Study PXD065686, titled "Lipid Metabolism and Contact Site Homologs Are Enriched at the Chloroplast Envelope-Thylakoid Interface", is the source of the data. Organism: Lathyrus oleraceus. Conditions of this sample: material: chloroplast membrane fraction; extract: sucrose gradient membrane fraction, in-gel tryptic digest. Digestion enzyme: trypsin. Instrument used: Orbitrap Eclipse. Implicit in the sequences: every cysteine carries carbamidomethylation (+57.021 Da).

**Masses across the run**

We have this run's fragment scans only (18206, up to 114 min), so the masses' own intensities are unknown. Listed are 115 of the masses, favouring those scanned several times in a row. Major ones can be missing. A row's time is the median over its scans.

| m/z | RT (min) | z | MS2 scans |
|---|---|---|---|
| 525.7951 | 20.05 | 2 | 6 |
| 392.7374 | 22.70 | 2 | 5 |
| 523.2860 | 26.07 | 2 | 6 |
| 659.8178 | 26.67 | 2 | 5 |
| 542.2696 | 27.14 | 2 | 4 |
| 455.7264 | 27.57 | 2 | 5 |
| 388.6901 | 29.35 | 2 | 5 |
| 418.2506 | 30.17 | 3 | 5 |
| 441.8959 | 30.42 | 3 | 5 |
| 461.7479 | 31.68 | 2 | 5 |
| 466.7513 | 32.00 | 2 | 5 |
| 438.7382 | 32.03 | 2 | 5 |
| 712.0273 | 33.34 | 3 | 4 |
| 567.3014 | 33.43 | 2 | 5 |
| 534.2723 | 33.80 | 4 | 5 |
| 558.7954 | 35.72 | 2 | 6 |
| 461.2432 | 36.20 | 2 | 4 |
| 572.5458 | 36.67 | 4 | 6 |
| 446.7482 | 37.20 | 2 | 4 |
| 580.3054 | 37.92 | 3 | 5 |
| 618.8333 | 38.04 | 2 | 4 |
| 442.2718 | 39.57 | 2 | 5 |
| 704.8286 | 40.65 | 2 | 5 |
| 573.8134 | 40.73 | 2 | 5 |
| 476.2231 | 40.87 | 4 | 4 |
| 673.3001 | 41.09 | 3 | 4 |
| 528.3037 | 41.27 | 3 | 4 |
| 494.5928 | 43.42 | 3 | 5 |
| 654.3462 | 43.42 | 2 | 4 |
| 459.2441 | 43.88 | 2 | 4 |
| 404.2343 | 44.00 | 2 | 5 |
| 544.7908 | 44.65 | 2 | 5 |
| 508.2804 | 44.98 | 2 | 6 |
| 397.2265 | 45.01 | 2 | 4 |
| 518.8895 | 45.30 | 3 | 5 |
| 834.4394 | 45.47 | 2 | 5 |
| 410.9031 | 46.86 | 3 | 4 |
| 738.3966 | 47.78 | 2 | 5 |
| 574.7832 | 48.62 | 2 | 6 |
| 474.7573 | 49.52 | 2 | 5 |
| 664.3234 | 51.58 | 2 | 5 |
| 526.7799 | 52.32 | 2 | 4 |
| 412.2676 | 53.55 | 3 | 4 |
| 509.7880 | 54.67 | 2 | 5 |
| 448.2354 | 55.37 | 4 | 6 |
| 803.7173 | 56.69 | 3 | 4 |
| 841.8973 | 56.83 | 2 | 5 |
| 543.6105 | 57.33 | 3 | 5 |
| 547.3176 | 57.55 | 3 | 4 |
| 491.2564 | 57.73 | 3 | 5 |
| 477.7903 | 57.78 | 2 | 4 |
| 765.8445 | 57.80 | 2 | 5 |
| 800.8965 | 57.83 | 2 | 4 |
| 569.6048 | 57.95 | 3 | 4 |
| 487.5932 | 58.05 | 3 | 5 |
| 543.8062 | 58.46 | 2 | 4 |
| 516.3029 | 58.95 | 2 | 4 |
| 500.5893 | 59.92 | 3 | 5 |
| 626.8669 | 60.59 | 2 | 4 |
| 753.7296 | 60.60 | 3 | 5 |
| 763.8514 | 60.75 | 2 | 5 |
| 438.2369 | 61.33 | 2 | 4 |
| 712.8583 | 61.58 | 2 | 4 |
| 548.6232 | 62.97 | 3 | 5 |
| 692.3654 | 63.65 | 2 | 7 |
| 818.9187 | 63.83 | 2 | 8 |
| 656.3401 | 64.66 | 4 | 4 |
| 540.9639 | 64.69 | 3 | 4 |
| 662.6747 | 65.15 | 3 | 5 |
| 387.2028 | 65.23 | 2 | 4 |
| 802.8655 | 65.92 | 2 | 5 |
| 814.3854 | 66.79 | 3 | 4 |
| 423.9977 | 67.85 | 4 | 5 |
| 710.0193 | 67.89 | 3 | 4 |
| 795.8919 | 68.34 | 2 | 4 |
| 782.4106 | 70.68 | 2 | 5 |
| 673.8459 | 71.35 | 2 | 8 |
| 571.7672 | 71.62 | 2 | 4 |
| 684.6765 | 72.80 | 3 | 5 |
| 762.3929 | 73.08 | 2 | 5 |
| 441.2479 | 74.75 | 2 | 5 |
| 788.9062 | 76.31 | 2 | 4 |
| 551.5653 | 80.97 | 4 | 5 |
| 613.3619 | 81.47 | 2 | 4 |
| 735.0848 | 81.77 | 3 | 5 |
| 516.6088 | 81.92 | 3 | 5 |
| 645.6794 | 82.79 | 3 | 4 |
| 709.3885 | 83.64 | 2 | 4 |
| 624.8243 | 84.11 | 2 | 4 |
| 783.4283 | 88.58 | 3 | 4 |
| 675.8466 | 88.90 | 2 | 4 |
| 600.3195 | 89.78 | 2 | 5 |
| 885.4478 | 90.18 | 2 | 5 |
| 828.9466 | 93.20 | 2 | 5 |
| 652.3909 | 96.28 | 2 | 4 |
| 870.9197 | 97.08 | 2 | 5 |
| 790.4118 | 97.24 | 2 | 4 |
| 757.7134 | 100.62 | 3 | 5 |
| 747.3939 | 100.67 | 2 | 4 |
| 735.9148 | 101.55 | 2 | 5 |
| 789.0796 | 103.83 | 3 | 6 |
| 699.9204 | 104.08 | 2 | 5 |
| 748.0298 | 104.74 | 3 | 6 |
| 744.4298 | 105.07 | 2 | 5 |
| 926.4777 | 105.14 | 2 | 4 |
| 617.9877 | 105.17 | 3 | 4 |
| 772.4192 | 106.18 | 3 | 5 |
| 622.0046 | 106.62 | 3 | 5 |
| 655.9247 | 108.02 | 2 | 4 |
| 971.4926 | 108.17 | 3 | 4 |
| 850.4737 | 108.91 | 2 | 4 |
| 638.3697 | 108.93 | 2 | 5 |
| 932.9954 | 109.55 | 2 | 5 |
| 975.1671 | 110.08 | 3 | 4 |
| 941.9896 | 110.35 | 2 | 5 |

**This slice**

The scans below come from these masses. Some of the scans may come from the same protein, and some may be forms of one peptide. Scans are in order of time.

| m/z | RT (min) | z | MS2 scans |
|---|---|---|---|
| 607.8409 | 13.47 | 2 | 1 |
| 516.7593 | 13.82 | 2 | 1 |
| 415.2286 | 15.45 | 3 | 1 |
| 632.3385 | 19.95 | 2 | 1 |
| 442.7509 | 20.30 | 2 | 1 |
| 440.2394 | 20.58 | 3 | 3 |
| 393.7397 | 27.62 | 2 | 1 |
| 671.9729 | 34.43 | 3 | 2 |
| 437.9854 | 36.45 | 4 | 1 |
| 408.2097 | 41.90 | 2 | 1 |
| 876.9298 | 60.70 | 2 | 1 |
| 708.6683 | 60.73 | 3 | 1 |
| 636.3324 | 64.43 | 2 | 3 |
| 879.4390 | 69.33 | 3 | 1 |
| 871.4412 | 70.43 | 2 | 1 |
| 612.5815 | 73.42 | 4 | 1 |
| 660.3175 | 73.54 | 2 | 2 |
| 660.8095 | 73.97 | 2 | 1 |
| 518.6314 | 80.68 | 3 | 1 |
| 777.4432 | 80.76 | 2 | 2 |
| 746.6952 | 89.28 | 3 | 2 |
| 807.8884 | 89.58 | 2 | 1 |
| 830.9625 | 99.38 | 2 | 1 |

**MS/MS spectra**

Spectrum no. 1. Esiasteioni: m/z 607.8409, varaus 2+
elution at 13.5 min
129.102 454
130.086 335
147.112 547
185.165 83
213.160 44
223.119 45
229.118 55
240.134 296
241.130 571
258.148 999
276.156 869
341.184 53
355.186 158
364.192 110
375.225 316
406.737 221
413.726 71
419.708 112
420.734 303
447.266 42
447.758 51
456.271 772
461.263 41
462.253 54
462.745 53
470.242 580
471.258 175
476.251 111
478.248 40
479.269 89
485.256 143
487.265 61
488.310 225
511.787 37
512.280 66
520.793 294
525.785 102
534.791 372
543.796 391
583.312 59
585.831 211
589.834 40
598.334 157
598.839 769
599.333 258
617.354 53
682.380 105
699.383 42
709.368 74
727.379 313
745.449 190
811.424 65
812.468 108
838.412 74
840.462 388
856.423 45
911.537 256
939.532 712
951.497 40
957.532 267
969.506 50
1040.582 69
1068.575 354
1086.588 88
Match: TRPDKELVEK
Confidence in the match: 99%
Other possibilities: nothing close
Annotated peaks:
ion	m/z
y2-H2O	258.148
y2	276.156
p-H2O^2	598.839
b8	939.532
b4	470.242
b2-NH3	241.130
y1	147.112
y1-H2O	129.102
b7	840.462
b9^2	534.791
b9	1068.575
y1-NH3	130.086
y3	375.225
b6	727.379
b7^2	420.734
y8	957.532
p-NH3^2	599.333
a8	911.537
y4	488.310
y6	745.449
b6-H2O^2	355.186
b5	598.334
b6^2	364.192
a7	812.468
internal-PDKELV	682.380
b9-H2O^2	525.785
y8^2	479.269
internal-LV-CO	185.165
b6-H2O	709.368
a9	1040.582
internal-PDKEL	583.312
internal-VE	229.118
y5	617.354
internal-PDK	341.184
internal-LV	213.160
a6	699.383
b8-H2O^2	461.263

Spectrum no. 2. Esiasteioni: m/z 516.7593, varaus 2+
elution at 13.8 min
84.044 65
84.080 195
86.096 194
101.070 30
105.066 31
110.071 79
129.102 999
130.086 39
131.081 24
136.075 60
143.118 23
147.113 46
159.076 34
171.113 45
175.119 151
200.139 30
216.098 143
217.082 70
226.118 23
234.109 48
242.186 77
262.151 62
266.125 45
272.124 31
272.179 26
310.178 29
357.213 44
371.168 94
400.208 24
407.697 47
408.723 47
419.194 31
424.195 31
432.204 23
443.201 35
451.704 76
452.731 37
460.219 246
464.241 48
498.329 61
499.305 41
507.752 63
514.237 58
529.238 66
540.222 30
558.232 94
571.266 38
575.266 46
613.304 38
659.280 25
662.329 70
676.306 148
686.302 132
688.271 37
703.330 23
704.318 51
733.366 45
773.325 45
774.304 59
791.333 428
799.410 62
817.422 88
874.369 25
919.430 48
Match: IKDFGTHQS
Confidence in the match: 99%
Other possibilities: nothing close
Annotated peaks:
ion	m/z
y7	791.333
y8^2	460.219
immonium K-NH3	84.080
immonium L/I	86.096
y6	676.306
y2-H2O	216.098
y3	371.168
immonium H	110.071
b2	242.186
y8-NH3^2	451.704
y2-NH3	217.082
y5	529.238
immonium Q-NH3	84.044
p-H2O^2	507.752
b7	799.410
y7-NH3	774.304
b8^2	464.241
y2	234.109
y8	919.430
y7-H2O	773.325
internal-HQ	266.125
b3	357.213
internal-GT	159.076
internal-GTHQ	424.195
immonium Q	101.070
y6-NH3	659.280
internal-GT-CO	131.081
b7^2	400.208

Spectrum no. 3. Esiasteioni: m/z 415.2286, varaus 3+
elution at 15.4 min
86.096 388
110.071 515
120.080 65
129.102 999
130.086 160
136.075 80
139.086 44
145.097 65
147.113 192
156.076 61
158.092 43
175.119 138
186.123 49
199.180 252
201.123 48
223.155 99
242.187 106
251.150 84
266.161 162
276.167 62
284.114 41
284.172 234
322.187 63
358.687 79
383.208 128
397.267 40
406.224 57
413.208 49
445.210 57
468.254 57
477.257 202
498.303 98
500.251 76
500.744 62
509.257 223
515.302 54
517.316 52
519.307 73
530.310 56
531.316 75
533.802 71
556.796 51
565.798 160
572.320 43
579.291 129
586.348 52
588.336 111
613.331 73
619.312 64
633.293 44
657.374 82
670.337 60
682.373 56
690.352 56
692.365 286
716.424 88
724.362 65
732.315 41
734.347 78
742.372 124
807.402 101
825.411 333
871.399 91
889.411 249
Match: LLKM(+15.99)EDTLHK
Confidence in the match: 99%
Other possibilities: nothing close
Annotated peaks:
ion	m/z
y1-H2O	129.102
immonium H	110.071
immonium L/I	86.096
y7-CH4SO	825.411
a2	199.180
y7	889.411
y2	284.172
y8^2	509.257
y8-CH4SO^2	477.257
y1	147.113
y2-H2O	266.161
y9^2	565.798
y1-NH3	130.086
y6	742.372
y4	498.303
y7-H2O	871.399
y8-H2O^2	500.251
y5	613.331
y9-CH4SO^2	533.802
y6-H2O	724.362
y8-NH3^2	500.744
y7^2	445.210
b6-CH4SO	682.373
y9-H2O^2	556.796
y7-CH4SO^2	413.208

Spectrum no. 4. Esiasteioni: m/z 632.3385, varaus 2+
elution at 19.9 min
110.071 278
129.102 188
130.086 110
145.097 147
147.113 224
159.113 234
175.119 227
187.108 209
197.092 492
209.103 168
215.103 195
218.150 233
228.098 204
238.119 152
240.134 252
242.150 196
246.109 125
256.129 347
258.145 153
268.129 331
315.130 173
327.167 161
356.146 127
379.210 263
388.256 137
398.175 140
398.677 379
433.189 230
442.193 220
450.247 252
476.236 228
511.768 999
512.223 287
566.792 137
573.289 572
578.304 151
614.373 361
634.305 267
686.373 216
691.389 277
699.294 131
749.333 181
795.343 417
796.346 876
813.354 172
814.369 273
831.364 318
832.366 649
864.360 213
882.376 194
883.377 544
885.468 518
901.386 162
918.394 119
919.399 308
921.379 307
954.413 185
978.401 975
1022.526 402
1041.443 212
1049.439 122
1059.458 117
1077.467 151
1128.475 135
Match: LQHAQLPEEAK
Confidence in the match: 99%
Other possibilities: nothing close
Annotated peaks:
ion	m/z
y9^2	511.768
y5	573.289
y8	885.468
y9	1022.526
immonium H	110.071
b6	691.389
b3	379.210
b4	450.247
y2	218.150
y4	476.236
y1	147.113
y6	686.373
b2	242.150
y1-H2O	129.102
b5	578.304
y10-H2O^2	566.792
internal-PEE	356.146
y1-NH3	130.086

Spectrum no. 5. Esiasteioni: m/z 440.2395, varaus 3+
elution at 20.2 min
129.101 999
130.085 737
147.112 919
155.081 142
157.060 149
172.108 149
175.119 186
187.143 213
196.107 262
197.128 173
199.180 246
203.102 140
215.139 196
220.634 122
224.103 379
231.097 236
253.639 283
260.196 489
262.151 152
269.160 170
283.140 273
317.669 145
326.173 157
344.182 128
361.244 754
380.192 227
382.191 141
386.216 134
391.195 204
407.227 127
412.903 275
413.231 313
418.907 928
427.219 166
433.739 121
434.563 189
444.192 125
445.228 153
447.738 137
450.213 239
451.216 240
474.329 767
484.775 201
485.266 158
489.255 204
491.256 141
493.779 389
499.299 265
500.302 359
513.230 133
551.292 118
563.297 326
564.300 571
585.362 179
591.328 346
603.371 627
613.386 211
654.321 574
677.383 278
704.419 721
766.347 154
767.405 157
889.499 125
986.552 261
Match: M(+15.99)GKPGQTEITLK
Confidence in the match: 99%
Other possibilities: nothing close
Annotated peaks:
ion	m/z
y1-H2O	129.101
p-CH4SO^3	418.907
y1	147.112
y4	474.329
y3	361.244
y1-NH3	130.085
y6	704.419
y5	603.371
y2	260.196
y9^2	493.779
internal-PGQ	283.140
y9	986.552
y9-H2O^2	484.775
p-NH3^3	434.563
y5-H2O	585.362
b3-CH4SO	269.160
y9-NH3^2	485.266
internal-TEI-H2O	326.173
internal-TEIT	445.228
internal-PGQTE	513.230
internal-TEI	344.182
y8	889.499
b6-CH4SO	551.292

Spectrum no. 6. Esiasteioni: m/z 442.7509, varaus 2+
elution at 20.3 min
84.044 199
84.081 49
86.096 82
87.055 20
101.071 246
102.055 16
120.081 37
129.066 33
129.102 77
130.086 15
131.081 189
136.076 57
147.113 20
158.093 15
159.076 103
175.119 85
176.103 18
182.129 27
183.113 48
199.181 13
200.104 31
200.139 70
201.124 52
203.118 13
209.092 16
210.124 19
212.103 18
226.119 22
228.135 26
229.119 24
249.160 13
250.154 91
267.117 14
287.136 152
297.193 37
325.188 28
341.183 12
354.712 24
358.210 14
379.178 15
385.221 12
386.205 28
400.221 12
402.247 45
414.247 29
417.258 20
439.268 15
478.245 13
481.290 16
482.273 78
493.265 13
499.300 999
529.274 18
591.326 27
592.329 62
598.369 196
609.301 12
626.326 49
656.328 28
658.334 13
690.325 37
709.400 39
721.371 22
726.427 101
Match: SAQVPGGIR
Confidence in the match: 99%
Other possibilities: nothing close
Annotated peaks:
ion	m/z
y5	499.300
immonium Q	101.071
immonium Q-NH3	84.044
y6	598.369
a2	131.081
b3	287.136
b2	159.076
y7	726.427
y5^2	250.154
y1	175.119
immonium L/I	86.096
y5-NH3	482.273
internal-QV-CO	200.139
y4	402.247
y7-NH3	709.400
internal-AQ	200.104
internal-QVP	325.188
b4	386.205
internal-QV	228.135
internal-PGG	212.103
y1-NH3	158.093
a4	358.210
y4-NH3	385.221

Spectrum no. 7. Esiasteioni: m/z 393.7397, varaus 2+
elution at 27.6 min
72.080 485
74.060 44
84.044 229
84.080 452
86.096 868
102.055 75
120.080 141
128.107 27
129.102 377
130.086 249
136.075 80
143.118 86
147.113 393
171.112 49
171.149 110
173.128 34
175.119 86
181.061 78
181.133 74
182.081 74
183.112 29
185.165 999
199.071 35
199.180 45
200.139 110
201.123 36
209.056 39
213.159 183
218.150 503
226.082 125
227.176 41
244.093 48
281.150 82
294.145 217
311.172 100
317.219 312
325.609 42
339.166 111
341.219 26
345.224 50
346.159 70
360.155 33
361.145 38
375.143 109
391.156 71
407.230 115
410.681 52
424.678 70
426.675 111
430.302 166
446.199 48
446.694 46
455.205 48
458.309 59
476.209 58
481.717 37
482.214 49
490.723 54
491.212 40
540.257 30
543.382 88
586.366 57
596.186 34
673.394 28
Match: ENLLVAK
Confidence in the match: 98%
Other possibilities: nothing close
Annotated peaks:
ion	m/z
immonium L/I	86.096
y2	218.150
immonium V	72.080
immonium K-NH3	84.080
y1	147.113
y1-H2O	129.102
y3	317.219
y1-NH3	130.086
immonium E-H2O	84.044
y4	430.302
b2-H2O	226.082
b3-H2O	339.166
y2-H2O	200.139
y5	543.382
a1	102.055
b2	244.093
y2-NH3	201.123
internal-NLL	341.219

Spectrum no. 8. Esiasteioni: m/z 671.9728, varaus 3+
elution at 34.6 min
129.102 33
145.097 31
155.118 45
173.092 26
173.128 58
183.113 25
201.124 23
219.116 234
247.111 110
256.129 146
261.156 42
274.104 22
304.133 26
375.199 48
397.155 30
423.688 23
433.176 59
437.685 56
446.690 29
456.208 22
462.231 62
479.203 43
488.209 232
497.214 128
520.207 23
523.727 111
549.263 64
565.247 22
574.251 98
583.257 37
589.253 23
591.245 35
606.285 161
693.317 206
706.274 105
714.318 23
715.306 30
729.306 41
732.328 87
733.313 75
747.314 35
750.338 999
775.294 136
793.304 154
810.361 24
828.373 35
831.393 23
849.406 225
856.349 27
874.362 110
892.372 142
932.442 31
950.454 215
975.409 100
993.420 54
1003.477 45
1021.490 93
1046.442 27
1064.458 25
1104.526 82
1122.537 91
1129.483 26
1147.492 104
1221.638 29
Match: M(+15.99)VGESADSVTATVGSGSSNNK
Confidence in the match: 99%
Other possibilities: nothing close
Annotated peaks:
ion	m/z
y8	750.338
a2	219.116
y9	849.406
y10	950.454
y7	693.317
y6	606.285
b8	793.304
b9	892.372
b8-H2O	775.294
b2	247.111
b9-H2O	874.362
b7	706.274
b12-H2O	1147.492
b10-H2O	975.409
y11	1021.490
y12	1122.537
y8-H2O	732.328
y12-H2O	1104.526
y8-NH3	733.313
y5	549.263
y4	462.231
b4	433.176
internal-VT-CO	173.128
b10	993.420
y3	375.199
y11-H2O	1003.477
y2	261.156
b8-CH4SO	729.306
b6	591.245
b9-CH4SO	828.373
y1-H2O	129.102
y10-H2O	932.442
internal-TA-CO	145.097
b11-H2O	1046.442
b3	304.133
internal-TA	173.092
b11	1064.458
b2-CH4SO	183.113
b5	520.207
y6-NH3	589.253
y9-H2O	831.393
internal-VT	201.124
internal-GES	274.104
b5-CH4SO	456.208

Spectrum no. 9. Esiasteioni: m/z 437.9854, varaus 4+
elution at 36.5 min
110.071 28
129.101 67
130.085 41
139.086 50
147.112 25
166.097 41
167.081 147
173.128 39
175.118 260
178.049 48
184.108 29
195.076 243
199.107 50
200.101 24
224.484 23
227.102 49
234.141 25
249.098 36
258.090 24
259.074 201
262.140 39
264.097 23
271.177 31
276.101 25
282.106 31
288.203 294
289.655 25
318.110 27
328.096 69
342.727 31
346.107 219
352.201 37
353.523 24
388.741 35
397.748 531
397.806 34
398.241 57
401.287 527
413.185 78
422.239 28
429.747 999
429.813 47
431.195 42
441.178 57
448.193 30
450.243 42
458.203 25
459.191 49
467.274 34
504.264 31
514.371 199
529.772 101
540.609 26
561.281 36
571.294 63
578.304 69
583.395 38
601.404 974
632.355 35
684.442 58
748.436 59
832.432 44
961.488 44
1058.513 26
Compared with scan 4, the neutral mass is about 485.25 Da heavier. Shared peaks include scan 4's b4, b5 and y1. Shifted by that mass: scan 4's y4 to 961.488 (y8 here).
Match: LQHAQLPEEAKELDK
Confidence in the match: 90%
Other possibilities: nothing close
Annotated peaks:
ion	m/z
y9^2	529.772
b5	578.304
y1-H2O	129.101
y7	832.432
y8	961.488
b4	450.243
y1-NH3	130.085
y2	262.140
y6^2	352.201
b5-NH3	561.281
y5	632.355
y4	504.264
immonium H	110.071
y1	147.112
b5^2	289.655
y9^3	353.523
Probably co-isolated: QM(+15.99)SLLLR (2+, m/z 438.75): y1 175.118, b2 276.101, y2 288.203, y3 401.287, y4 514.371, y5 601.404, y6 748.436

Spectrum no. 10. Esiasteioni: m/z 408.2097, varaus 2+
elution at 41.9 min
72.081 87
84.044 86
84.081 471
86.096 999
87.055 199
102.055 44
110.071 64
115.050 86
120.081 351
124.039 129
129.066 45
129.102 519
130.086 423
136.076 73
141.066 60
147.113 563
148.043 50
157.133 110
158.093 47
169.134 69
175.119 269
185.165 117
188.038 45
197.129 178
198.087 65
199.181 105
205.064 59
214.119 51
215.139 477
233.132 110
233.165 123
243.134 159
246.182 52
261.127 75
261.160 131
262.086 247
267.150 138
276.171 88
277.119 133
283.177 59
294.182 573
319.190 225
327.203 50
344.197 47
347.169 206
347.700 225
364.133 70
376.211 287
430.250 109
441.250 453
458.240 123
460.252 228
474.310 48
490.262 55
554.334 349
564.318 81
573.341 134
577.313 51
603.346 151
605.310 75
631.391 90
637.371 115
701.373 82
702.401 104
Match: GGM(+15.99)IFFK
Confidence in the match: 99%
Other possibilities: nothing close
Annotated peaks:
ion	m/z
immonium L/I	86.096
y2	294.182
y1	147.113
y1-H2O	129.102
immonium K-NH3	84.081
y3	441.250
y1-NH3	130.086
immonium F	120.081
y4	554.334
p-CH4SO^2	376.211
b3	262.086
a2	87.055
b5-CH4SO	458.240
y5-CH4SO	637.371
y2-H2O	276.171
b2	115.050
y5	701.373
b6-CH4SO	605.310
b3-CH4SO	198.087

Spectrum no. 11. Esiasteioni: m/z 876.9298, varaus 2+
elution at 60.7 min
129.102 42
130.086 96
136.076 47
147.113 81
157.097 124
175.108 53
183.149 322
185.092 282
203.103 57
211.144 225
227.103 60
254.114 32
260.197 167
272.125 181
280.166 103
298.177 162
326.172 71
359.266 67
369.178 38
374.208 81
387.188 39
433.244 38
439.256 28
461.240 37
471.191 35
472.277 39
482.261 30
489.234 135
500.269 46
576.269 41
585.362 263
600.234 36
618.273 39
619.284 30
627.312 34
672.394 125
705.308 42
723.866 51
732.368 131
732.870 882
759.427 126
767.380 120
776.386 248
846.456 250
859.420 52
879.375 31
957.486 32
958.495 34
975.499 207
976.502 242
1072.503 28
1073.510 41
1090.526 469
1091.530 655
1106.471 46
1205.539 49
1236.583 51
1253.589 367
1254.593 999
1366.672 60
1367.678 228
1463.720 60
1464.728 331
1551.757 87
Match: TTSPLYDESSSPEVLK
Confidence in the match: 99%
Other possibilities: nothing close
Annotated peaks:
ion	m/z
y10	1090.526
y11	1253.589
b2-H2O	185.092
y5	585.362
y8	846.456
y9 isotope	976.502
y9	975.499
b3-H2O	272.125
y2	260.197
internal-SPL	298.177
internal-PLYD	489.234
y13^2	732.368
y7	759.427
y6	672.394
internal-SPL-H2O	280.166
y1-NH3	130.086
internal-PLY	374.208
y1	147.113
internal-PEV	326.172
y3	359.266
y13	1463.720
y12	1366.672
b2	203.103
a2	175.108
immonium Y	136.076
b5	500.269
internal-PLYDES	705.308
y1-H2O	129.102
internal-PLYDE	618.273
b4	387.188
a5	472.277
b4-H2O	369.178
internal-SPLY	461.240
y9-H2O isotope	958.495
y9-H2O	957.486
b5-H2O	482.261
internal-PEVL	439.256

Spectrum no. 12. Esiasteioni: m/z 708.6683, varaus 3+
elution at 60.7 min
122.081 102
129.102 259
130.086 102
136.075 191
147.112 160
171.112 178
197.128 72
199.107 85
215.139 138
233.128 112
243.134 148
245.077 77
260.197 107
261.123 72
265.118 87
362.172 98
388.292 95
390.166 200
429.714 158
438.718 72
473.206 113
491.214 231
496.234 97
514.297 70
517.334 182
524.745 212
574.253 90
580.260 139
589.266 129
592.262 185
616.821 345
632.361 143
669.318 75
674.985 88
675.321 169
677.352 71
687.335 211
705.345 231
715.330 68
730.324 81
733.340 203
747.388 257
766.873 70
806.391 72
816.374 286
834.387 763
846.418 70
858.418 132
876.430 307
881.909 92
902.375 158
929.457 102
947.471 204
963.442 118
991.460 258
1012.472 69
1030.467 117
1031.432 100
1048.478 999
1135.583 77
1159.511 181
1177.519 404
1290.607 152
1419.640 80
Match: TPYETLELEGDEDDEKIK
Confidence in the match: 98%
Other possibilities: nothing close
Annotated peaks:
ion	m/z
y9	1048.478
b7	834.387
y10	1177.519
y7	876.430
b7-H2O	816.374
y1-H2O	129.102
y8	991.460
y6	747.388
b4	491.214
b6	705.345
y9^2	524.745
b6-H2O	687.335
b8	947.471
internal-PYETLE	733.340
internal-PYE	390.166
immonium Y	136.075
b5	592.262
y4	517.334
y10-H2O	1159.511
a2	171.112
y17^3 isotope	675.321
y1	147.112
y7-H2O^2	429.714
y11	1290.607
internal-LE	243.134
y5	632.361
y10-H2O^2	580.260
internal-TL	215.139
y7-H2O	858.418
y10^2	589.266
y16^2	963.442
y9-H2O	1030.467
b4-H2O	473.206
internal-PY-CO	233.128
y2	260.197
y1-NH3	130.086
b8-H2O	929.457
b3	362.172
y8^2	496.234
y3	388.292
y15^2	881.909
b5-H2O	574.253
y17^3	674.985
b2	199.107
y12	1419.640
internal-DE	245.077
internal-TL-H2O	197.128
y7^2	438.718
a7	806.391
internal-PY	261.123
a6	677.352
y13^2	766.873

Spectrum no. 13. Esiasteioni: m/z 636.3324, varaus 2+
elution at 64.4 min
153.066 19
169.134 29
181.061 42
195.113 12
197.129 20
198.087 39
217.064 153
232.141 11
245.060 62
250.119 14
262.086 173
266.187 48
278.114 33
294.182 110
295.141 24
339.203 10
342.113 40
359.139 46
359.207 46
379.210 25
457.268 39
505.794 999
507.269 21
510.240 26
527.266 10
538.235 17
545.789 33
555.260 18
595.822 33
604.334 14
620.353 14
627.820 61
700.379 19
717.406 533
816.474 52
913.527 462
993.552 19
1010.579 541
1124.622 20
Match: M(+15.99)NPPVPLQFGR
Confidence in the match: 99%
Other possibilities: nothing close
Annotated peaks:
ion	m/z
y9^2	505.794
y9	1010.579
y6	717.406
y8	913.527
b2	262.086
internal-PPV	294.182
b2-NH3	245.060
p-NH3^2	627.820
y7	816.474
b3	359.139
y6^2	359.207
b3-NH3	342.113
y8^2	457.268
b2-CH4SO	198.087
internal-PV-CO	169.134
y3	379.210
b3-CH4SO	295.141
y4	507.269
internal-PV	197.129
y10	1124.622
y6-NH3	700.379
y9-NH3	993.552
b5	555.260
b5-NH3	538.235
p-CH4SO^2	604.334
y5	620.353
internal-PP	195.113
y2	232.141
internal-PLQ	339.203
a5	527.266

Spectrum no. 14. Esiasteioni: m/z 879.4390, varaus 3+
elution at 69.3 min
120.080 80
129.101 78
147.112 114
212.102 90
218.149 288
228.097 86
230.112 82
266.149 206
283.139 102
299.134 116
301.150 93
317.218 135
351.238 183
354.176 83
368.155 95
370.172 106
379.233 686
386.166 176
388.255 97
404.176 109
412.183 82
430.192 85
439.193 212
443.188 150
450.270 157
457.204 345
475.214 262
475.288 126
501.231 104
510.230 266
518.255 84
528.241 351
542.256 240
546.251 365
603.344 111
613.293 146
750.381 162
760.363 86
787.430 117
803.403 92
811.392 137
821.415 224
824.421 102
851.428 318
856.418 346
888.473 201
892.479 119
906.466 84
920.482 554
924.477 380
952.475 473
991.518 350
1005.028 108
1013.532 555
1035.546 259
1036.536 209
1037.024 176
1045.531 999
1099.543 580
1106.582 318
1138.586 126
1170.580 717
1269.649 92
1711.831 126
Match: no confident match
Some peaks fit a peptide that may have been co-isolated: AASSSAAPPALPGSSNVAFTTM(+15.99)QSAVAK (3+, m/z 879.11): y1 147.112, y2 218.149, b3 230.112, y3 317.218, y4 388.255, b5 404.176, b6 475.214, y5 475.288, b7 546.251, y6 603.344, y7 750.381, b10 811.392, y8 851.428, b11 924.477, y9 952.475, y10 1099.543, y11 1170.580, y12 1269.649, y17 1711.831

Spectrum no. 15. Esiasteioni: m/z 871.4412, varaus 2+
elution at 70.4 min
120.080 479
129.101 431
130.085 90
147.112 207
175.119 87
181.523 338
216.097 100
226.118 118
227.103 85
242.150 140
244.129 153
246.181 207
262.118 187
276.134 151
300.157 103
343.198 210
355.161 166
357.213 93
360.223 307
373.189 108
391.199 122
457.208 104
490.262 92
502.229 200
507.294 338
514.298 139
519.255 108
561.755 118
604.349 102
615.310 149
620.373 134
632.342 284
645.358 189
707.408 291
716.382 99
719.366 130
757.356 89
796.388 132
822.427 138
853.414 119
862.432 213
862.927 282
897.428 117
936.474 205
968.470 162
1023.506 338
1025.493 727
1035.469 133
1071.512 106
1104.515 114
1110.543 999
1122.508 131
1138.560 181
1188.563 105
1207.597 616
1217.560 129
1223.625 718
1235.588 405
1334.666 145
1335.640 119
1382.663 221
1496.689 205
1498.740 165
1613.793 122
Match: KDFQLSSNDSLFNVK
Confidence in the match: 99%
Other possibilities: nothing close
Annotated peaks:
ion	m/z
y10	1110.543
y11	1223.625
a11	1207.597
immonium F	120.080
y1-H2O	129.101
b11	1235.588
y4	507.294
y9	1023.506
y3	360.223
y6	707.408
b5	632.342
p-NH3^2	862.927
b12	1382.663
p-H2O^2	862.432
y3-NH3	343.198
y1	147.112
y2	246.181
y8	936.474
b13	1496.689
b4-NH3	502.229
internal-FN	262.118
y13	1498.740
b2	244.129
internal-FQ	276.134
b5-NH3	615.310
y12-NH3	1334.666
internal-QL	242.150
y7	822.427
y5	620.373
b9	1035.469
b10	1122.508
b6	719.366
b11-H2O	1217.560
y14	1613.793
b3	391.199
b10^2	561.755
b2-H2O	226.118
b4	519.255
b3-H2O	373.189
y4-NH3	490.262
y1-NH3	130.085
b2-NH3	227.103

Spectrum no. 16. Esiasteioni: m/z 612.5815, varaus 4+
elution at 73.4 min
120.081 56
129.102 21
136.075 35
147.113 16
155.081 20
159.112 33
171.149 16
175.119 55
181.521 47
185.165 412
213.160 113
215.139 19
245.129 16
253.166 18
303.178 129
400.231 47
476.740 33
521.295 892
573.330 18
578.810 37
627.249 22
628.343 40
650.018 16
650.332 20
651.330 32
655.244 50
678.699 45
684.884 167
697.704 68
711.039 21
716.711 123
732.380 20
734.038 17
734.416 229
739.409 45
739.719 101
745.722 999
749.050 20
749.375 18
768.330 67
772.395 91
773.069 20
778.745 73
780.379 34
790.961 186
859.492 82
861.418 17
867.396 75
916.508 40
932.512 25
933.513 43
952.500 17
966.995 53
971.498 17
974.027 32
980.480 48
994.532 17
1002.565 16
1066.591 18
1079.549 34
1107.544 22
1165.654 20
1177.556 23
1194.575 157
Match: LVSGGSDNHLVLVDLRPSGIDGAR
Confidence in the match: 99%
Other possibilities: nothing close
Annotated peaks:
ion	m/z
y22^3	745.722
y10^2	521.295
a2	185.165
y14^2	734.416
y15^2	790.961
y13^2	684.884
y3	303.178
y21^3	716.711
b2	213.160
y8	772.395
y16^2	859.492
b9	867.396
y23^3	778.745
y20^3	697.704
y1	175.119
b10	980.480
y19^3	678.699
y12^2	628.343
y17^2	916.508
y11^2	578.810
b11	1079.549
y18^2	974.027
y16^3	573.330

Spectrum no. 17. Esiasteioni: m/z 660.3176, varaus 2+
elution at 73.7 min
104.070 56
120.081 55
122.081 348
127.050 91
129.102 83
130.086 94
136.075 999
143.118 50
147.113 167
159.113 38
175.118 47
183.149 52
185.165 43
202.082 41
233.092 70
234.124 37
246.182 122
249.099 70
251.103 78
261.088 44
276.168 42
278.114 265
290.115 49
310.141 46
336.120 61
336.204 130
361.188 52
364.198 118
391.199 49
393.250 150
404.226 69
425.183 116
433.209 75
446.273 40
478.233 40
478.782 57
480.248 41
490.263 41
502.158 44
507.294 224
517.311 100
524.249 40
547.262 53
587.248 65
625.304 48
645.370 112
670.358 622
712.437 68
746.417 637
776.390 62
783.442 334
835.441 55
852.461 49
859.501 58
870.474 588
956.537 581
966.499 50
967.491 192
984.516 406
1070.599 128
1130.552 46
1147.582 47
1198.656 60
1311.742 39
Match: GDYNSLYNFVK
Confidence in the match: 99%
Other possibilities: nothing close
Annotated peaks:
ion	m/z
immonium Y	136.075
y5	670.358
y7	870.474
y8	984.516
y6	783.442
internal-YN	278.114
y4	507.294
y8-NH3	967.491
y1	147.113
y3	393.250
y2	246.182
internal-YNF	425.183
y1-NH3	130.086
y1-H2O	129.102
b3	336.120
immonium F	120.081
internal-NFV	361.188
y8-H2O	966.499
internal-LYN	391.199
y7-H2O	852.461
y9	1147.582
y9-NH3	1130.552
y4-NH3	490.263
internal-NS	202.082
internal-YNSL	478.233
internal-YNFV	524.249

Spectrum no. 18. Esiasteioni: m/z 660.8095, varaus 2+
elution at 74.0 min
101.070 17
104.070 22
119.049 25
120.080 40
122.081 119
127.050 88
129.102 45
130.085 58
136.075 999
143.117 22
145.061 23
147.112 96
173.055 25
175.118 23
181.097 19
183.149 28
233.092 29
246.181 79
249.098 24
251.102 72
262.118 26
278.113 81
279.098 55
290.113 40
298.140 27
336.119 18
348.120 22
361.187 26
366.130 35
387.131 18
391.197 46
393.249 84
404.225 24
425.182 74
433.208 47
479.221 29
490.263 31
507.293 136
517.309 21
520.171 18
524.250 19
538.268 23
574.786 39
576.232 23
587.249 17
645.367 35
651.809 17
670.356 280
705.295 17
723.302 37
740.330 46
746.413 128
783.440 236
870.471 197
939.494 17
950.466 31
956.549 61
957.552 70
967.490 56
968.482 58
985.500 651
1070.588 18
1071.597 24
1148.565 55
Compared with scan 17, this peptide measures about 0.98 Da heavier. The peaks in common include that scan's b3, y1, y2, y3, y4, y5, y6 and y7. Moved by the same mass: that scan's y8 to 985.500, y9 to 1148.565.
Match: GDYN(+0.98)SLYNFVK
Confidence in the match: 99%
Other possibilities: nothing close
Annotated peaks:
ion	m/z
immonium Y	136.075
y8	985.500
y5	670.356
y6	783.440
y7	870.471
y4	507.293
y1	147.112
y3	393.249
internal-YN	278.113
y2	246.181
internal-YNF	425.182
internal-DY-CO	251.102
y1-NH3	130.085
y8-NH3	968.482
y8-H2O	967.490
y9	1148.565
internal-DY	279.098
internal-LYN	391.197
y1-H2O	129.102
immonium F	120.080
y9^2	574.786
internal-YN(+0.98)S	366.130
y4-NH3	490.263
internal-NFV	361.187
internal-NF	262.118
b2	173.055
internal-LYNF	538.268
a2	145.061
internal-YN(+0.98)S-H2O	348.120
internal-YNFV	524.250
b5-H2O	520.171
b3	336.119
p-H2O^2	651.809

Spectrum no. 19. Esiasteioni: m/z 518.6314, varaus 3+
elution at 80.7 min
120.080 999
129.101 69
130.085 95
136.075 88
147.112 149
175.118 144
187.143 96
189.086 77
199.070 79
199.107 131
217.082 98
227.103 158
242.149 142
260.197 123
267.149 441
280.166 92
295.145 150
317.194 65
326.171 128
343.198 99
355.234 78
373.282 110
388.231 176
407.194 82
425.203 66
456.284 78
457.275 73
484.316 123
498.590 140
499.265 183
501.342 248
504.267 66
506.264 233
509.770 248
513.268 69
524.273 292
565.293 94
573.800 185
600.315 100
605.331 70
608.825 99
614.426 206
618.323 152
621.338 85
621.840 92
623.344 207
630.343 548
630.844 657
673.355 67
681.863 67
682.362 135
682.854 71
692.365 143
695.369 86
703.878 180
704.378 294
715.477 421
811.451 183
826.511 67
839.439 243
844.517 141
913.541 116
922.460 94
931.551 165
Match: VPEPTVSETIQILK
Confidence in the match: 99%
Other possibilities: nothing close
Annotated peaks:
ion	m/z
y6	715.477
b5	524.273
y4	501.342
b5-H2O	506.264
b6	623.344
y5	614.426
y8	931.551
y1	147.112
b7-H2O	692.365
y7	844.517
b3	326.171
y2	260.197
y4-NH3	484.316
y8-H2O	913.541
y3	373.282
internal-TIQ	343.198
y3^2	187.143
y1-NH3	130.085
b9-H2O	922.460
internal-TIQI	456.284
internal-IQI	355.234
y8-H2O^2	457.275
b6-H2O	605.331
y1-H2O	129.101
y7-H2O	826.511
internal-PEPT	425.203

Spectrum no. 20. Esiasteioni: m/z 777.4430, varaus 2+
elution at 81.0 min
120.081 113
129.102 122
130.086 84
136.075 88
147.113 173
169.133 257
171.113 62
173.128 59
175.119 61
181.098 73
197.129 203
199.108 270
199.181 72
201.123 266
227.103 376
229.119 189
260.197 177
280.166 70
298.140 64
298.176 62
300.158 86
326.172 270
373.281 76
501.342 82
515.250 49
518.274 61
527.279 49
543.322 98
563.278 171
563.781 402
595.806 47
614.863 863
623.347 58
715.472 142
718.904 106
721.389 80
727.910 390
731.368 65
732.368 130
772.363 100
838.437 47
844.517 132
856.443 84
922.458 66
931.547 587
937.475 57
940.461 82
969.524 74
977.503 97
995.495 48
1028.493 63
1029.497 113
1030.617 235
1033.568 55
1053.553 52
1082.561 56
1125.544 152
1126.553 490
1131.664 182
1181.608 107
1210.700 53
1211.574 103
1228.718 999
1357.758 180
Same neutral mass as scan 19, in a different charge state and at about the same time. The peaks in common include that scan's b6, y1, y2, y3, y4, y6, y7 and y8.
Match: VPEPTVSETIQILK
Confidence in the match: 99%
Other possibilities: nothing close
Annotated peaks:
ion	m/z
y11	1228.718
y11^2	614.863
y8	931.547
y13^2	727.910
internal-PE	227.103
internal-PT	199.108
b3	326.172
internal-TV	201.123
a2	169.133
y9	1030.617
b2	197.129
y10	1131.664
y12	1357.758
y2	260.197
y1	147.113
y6	715.472
y7	844.517
y1-H2O	129.102
b11	1181.608
y13-H2O^2	718.904
y1-NH3	130.086
y4	501.342
b9	940.461
y3	373.281
internal-PT-H2O	181.098
b9-H2O	922.458
internal-PT-CO	171.113
a3	298.176
internal-TV-CO	173.128
b6	623.347
y11-H2O	1210.700
b10	1053.553

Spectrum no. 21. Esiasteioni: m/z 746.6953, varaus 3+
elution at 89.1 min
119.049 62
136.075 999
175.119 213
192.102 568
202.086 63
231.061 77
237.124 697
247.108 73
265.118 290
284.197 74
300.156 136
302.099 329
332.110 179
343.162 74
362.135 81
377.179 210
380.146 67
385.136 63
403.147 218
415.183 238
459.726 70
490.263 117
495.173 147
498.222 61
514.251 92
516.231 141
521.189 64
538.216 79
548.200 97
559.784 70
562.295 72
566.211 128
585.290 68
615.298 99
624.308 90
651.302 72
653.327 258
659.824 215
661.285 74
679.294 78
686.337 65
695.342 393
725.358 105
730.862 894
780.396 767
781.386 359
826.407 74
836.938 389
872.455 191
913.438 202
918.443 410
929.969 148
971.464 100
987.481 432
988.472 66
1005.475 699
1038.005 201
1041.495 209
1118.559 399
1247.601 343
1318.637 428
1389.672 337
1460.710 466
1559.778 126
Match: YTDDALVAAAELSHQYISDR
Confidence in the match: 99%
Other possibilities: nothing close
Annotated peaks:
ion	m/z
immonium Y	136.075
y13^2	730.862
y14^2	780.396
y8	1005.475
a2	237.124
y13	1460.710
y18^2	987.481
y11	1318.637
y7	918.443
y9	1118.559
y12^2	695.342
y15^2	836.938
y6	781.386
y10	1247.601
y12	1389.672
internal-DDA	302.099
b2	265.118
y5	653.327
internal-DDAL	415.183
internal-TDDA	403.147
y11^2	659.824
y1	175.119
y3	377.179
y19^2	1038.005
y16^2	872.455
internal-TDD	332.110
y17^2	929.969
b4	495.173
internal-DAL	300.156
b5	566.211
y14	1559.778
y4	490.263
y10-H2O^2	615.298
b5-H2O	548.200
y10^2	624.308
b3-H2O	362.135
a5	538.216
b6	679.294
internal-DD	231.061
internal-ALV	284.197
b6-H2O	661.285
internal-AAAE	343.162
b2-H2O	247.108
a6	651.302
y9^2	559.784
y7^2	459.726
b3	380.146
y12-H2O^2	686.337

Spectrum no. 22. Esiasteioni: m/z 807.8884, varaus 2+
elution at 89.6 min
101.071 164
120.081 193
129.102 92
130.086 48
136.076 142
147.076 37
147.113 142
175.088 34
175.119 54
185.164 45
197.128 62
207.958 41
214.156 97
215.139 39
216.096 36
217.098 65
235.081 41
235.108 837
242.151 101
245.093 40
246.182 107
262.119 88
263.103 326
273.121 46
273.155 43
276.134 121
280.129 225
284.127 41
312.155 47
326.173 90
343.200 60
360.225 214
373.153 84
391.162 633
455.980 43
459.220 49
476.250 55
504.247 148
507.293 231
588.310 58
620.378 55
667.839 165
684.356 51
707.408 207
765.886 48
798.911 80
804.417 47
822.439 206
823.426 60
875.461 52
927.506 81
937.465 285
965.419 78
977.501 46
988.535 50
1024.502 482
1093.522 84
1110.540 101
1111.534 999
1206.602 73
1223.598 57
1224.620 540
Against scan 15, the neutral mass is about 127.11 Da lighter. Recurring here: that scan's y1, y2, y3, y4, y5, y6 and y7.
Match: DFQLSSN(+0.98)DSLFNVK
Confidence in the match: 99%
Other possibilities: nothing close
Annotated peaks:
ion	m/z
y10	1111.534
a2	235.108
b3	391.162
y11	1224.620
y9	1024.502
b2	263.103
y8	937.465
y4	507.293
y3	360.225
y6	707.408
y7	822.439
immonium F	120.081
y12-H2O^2	667.839
immonium Q	101.071
b4	504.247
y1	147.113
internal-FQ	276.134
y2	246.182
internal-QL	242.151
internal-QL-CO	214.156
y1-H2O	129.102
internal-FN	262.119
b3-H2O	373.153
y10-H2O	1093.522
y11-H2O	1206.602
y3-NH3	343.200
y5	620.378
a4	476.250
y1-NH3	130.086
b2-H2O	245.093

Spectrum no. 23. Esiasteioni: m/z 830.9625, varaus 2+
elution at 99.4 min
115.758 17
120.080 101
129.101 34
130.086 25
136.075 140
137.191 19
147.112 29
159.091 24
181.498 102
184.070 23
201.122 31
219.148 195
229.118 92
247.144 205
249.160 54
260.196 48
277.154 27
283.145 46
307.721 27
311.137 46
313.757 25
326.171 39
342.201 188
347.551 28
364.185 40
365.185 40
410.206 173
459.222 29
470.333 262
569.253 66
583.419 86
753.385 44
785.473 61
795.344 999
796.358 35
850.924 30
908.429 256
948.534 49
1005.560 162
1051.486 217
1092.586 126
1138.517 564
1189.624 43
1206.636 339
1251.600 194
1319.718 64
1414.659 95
Match: LDLINSGYSDLPLLK
Confidence in the match: 99%
Other possibilities: nothing close
Annotated peaks:
ion	m/z
y11	1206.636
y4	470.333
b3	342.201
y9	1005.560
immonium Y	136.075
y10	1092.586
b2	229.118
y5	583.419
y12	1319.718
y7	785.473
y8	948.534
y2	260.196
internal-DLP	326.171
y1-H2O	129.101
a2	201.122
y1	147.112
y1-NH3	130.086

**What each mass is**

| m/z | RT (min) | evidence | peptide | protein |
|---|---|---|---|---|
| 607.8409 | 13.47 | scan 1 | TRPDKELVEK | Protein TIC110, chloroplastic (A0A9D5B4A8) |
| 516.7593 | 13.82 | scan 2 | IKDFGTHQS | Protein SLOW GREEN 1, chloroplastic (A0A9D4ZX40) |
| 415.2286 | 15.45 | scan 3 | LLKM(+15.99)EDTLHK | Chaperone protein ClpC, chloroplastic (P35100) |
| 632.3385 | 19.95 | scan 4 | LQHAQLPEEAK | Chaperone protein ClpC, chloroplastic (P35100) |
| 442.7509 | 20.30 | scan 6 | SAQVPGGIR | Serine hydroxymethyltransferase (A0A9D5H0J0) |
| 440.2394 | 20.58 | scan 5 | M(+15.99)GKPGQTEITLK | Protein TIC110, chloroplastic (A0A9D5B4A8) |
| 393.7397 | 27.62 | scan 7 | ENLLVAK | AIG1-type G domain-containing protein (A0A9D4X7P5) |
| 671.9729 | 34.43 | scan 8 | M(+15.99)VGESADSVTATVGSGSSNNK | Chaperone protein ClpC, chloroplastic (P35100) |
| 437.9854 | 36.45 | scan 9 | LQHAQLPEEAKELDK | Chaperone protein ClpC, chloroplastic (P35100) |
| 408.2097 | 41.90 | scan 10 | GGM(+15.99)IFFK | Serine hydroxymethyltransferase (A0A9D5H0J0) |
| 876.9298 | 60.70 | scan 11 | TTSPLYDESSSPEVLK | Protein SLOW GREEN 1, chloroplastic (A0A9D4ZX40) |
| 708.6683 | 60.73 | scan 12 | TPYETLELEGDEDDEKIK | J domain-containing protein (A0A9D4WU31) |
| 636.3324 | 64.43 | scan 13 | M(+15.99)NPPVPLQFGR | Uncharacterized protein (A0A9D5ANP0) |
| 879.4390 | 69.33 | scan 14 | unknown | - |
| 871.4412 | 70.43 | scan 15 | KDFQLSSNDSLFNVK | Uncharacterized protein (A0A9D5ANP0) |
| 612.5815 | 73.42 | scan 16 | LVSGGSDNHLVLVDLRPSGIDGAR | Serine hydroxymethyltransferase (A0A9D5H0J0) |
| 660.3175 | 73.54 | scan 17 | GDYNSLYNFVK | Uncharacterized protein (A0A9D5ANP0) |
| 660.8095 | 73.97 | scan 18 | GDYN(+0.98)SLYNFVK | Uncharacterized protein (A0A9D5ANP0) |
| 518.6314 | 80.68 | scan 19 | VPEPTVSETIQILK | a variant or close relative of Chaperone protein ClpC, chloroplastic (P35100) |
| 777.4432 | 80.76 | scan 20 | VPEPTVSETIQILK | a variant or close relative of Chaperone protein ClpC, chloroplastic (P35100) |
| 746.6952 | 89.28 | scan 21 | YTDDALVAAAELSHQYISDR | a variant or close relative of Chaperone protein ClpC, chloroplastic (P35100) |
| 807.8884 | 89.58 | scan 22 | DFQLSSN(+0.98)DSLFNVK | Uncharacterized protein (A0A9D5ANP0) |
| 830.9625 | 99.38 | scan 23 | LDLINSGYSDLPLLK | AIG1-type G domain-containing protein (A0A9D4X7P5) |

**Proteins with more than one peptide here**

- Scans 1 and 5: 2 peptides of Protein TIC110, chloroplastic (KIW84_021671, A0A9D5B4A8). These scans cover residues 671-692 of its 996 residues.
- Scans 2 and 11: 2 peptides of Protein SLOW GREEN 1, chloroplastic (KIW84_072198, A0A9D4ZX40). These scans cover residues 134-149 and 334-342 of its 342 residues.
- Scans 3, 4, 8, 9, 19, 20 and 21: 6 peptides of Chaperone protein ClpC, chloroplastic (P35100) or of its close relatives.
- Scans 6, 10 and 16: 3 peptides of Serine hydroxymethyltransferase (KIW84_015154, A0A9D5H0J0). These scans cover residues 310-316, 386-409 and 431-439 of its 518 residues.
- Scans 7 and 23: 2 peptides of AIG1-type G domain-containing protein (KIW84_041240, A0A9D4X7P5). These scans cover residues 122-128 and 268-282 of its 789 residues.
- Scans 13, 15, 17, 18 and 22: 4 peptides of Uncharacterized protein (KIW84_057316, A0A9D5ANP0). These scans cover residues 267-277, 368-378 and 381-395 of its 493 residues.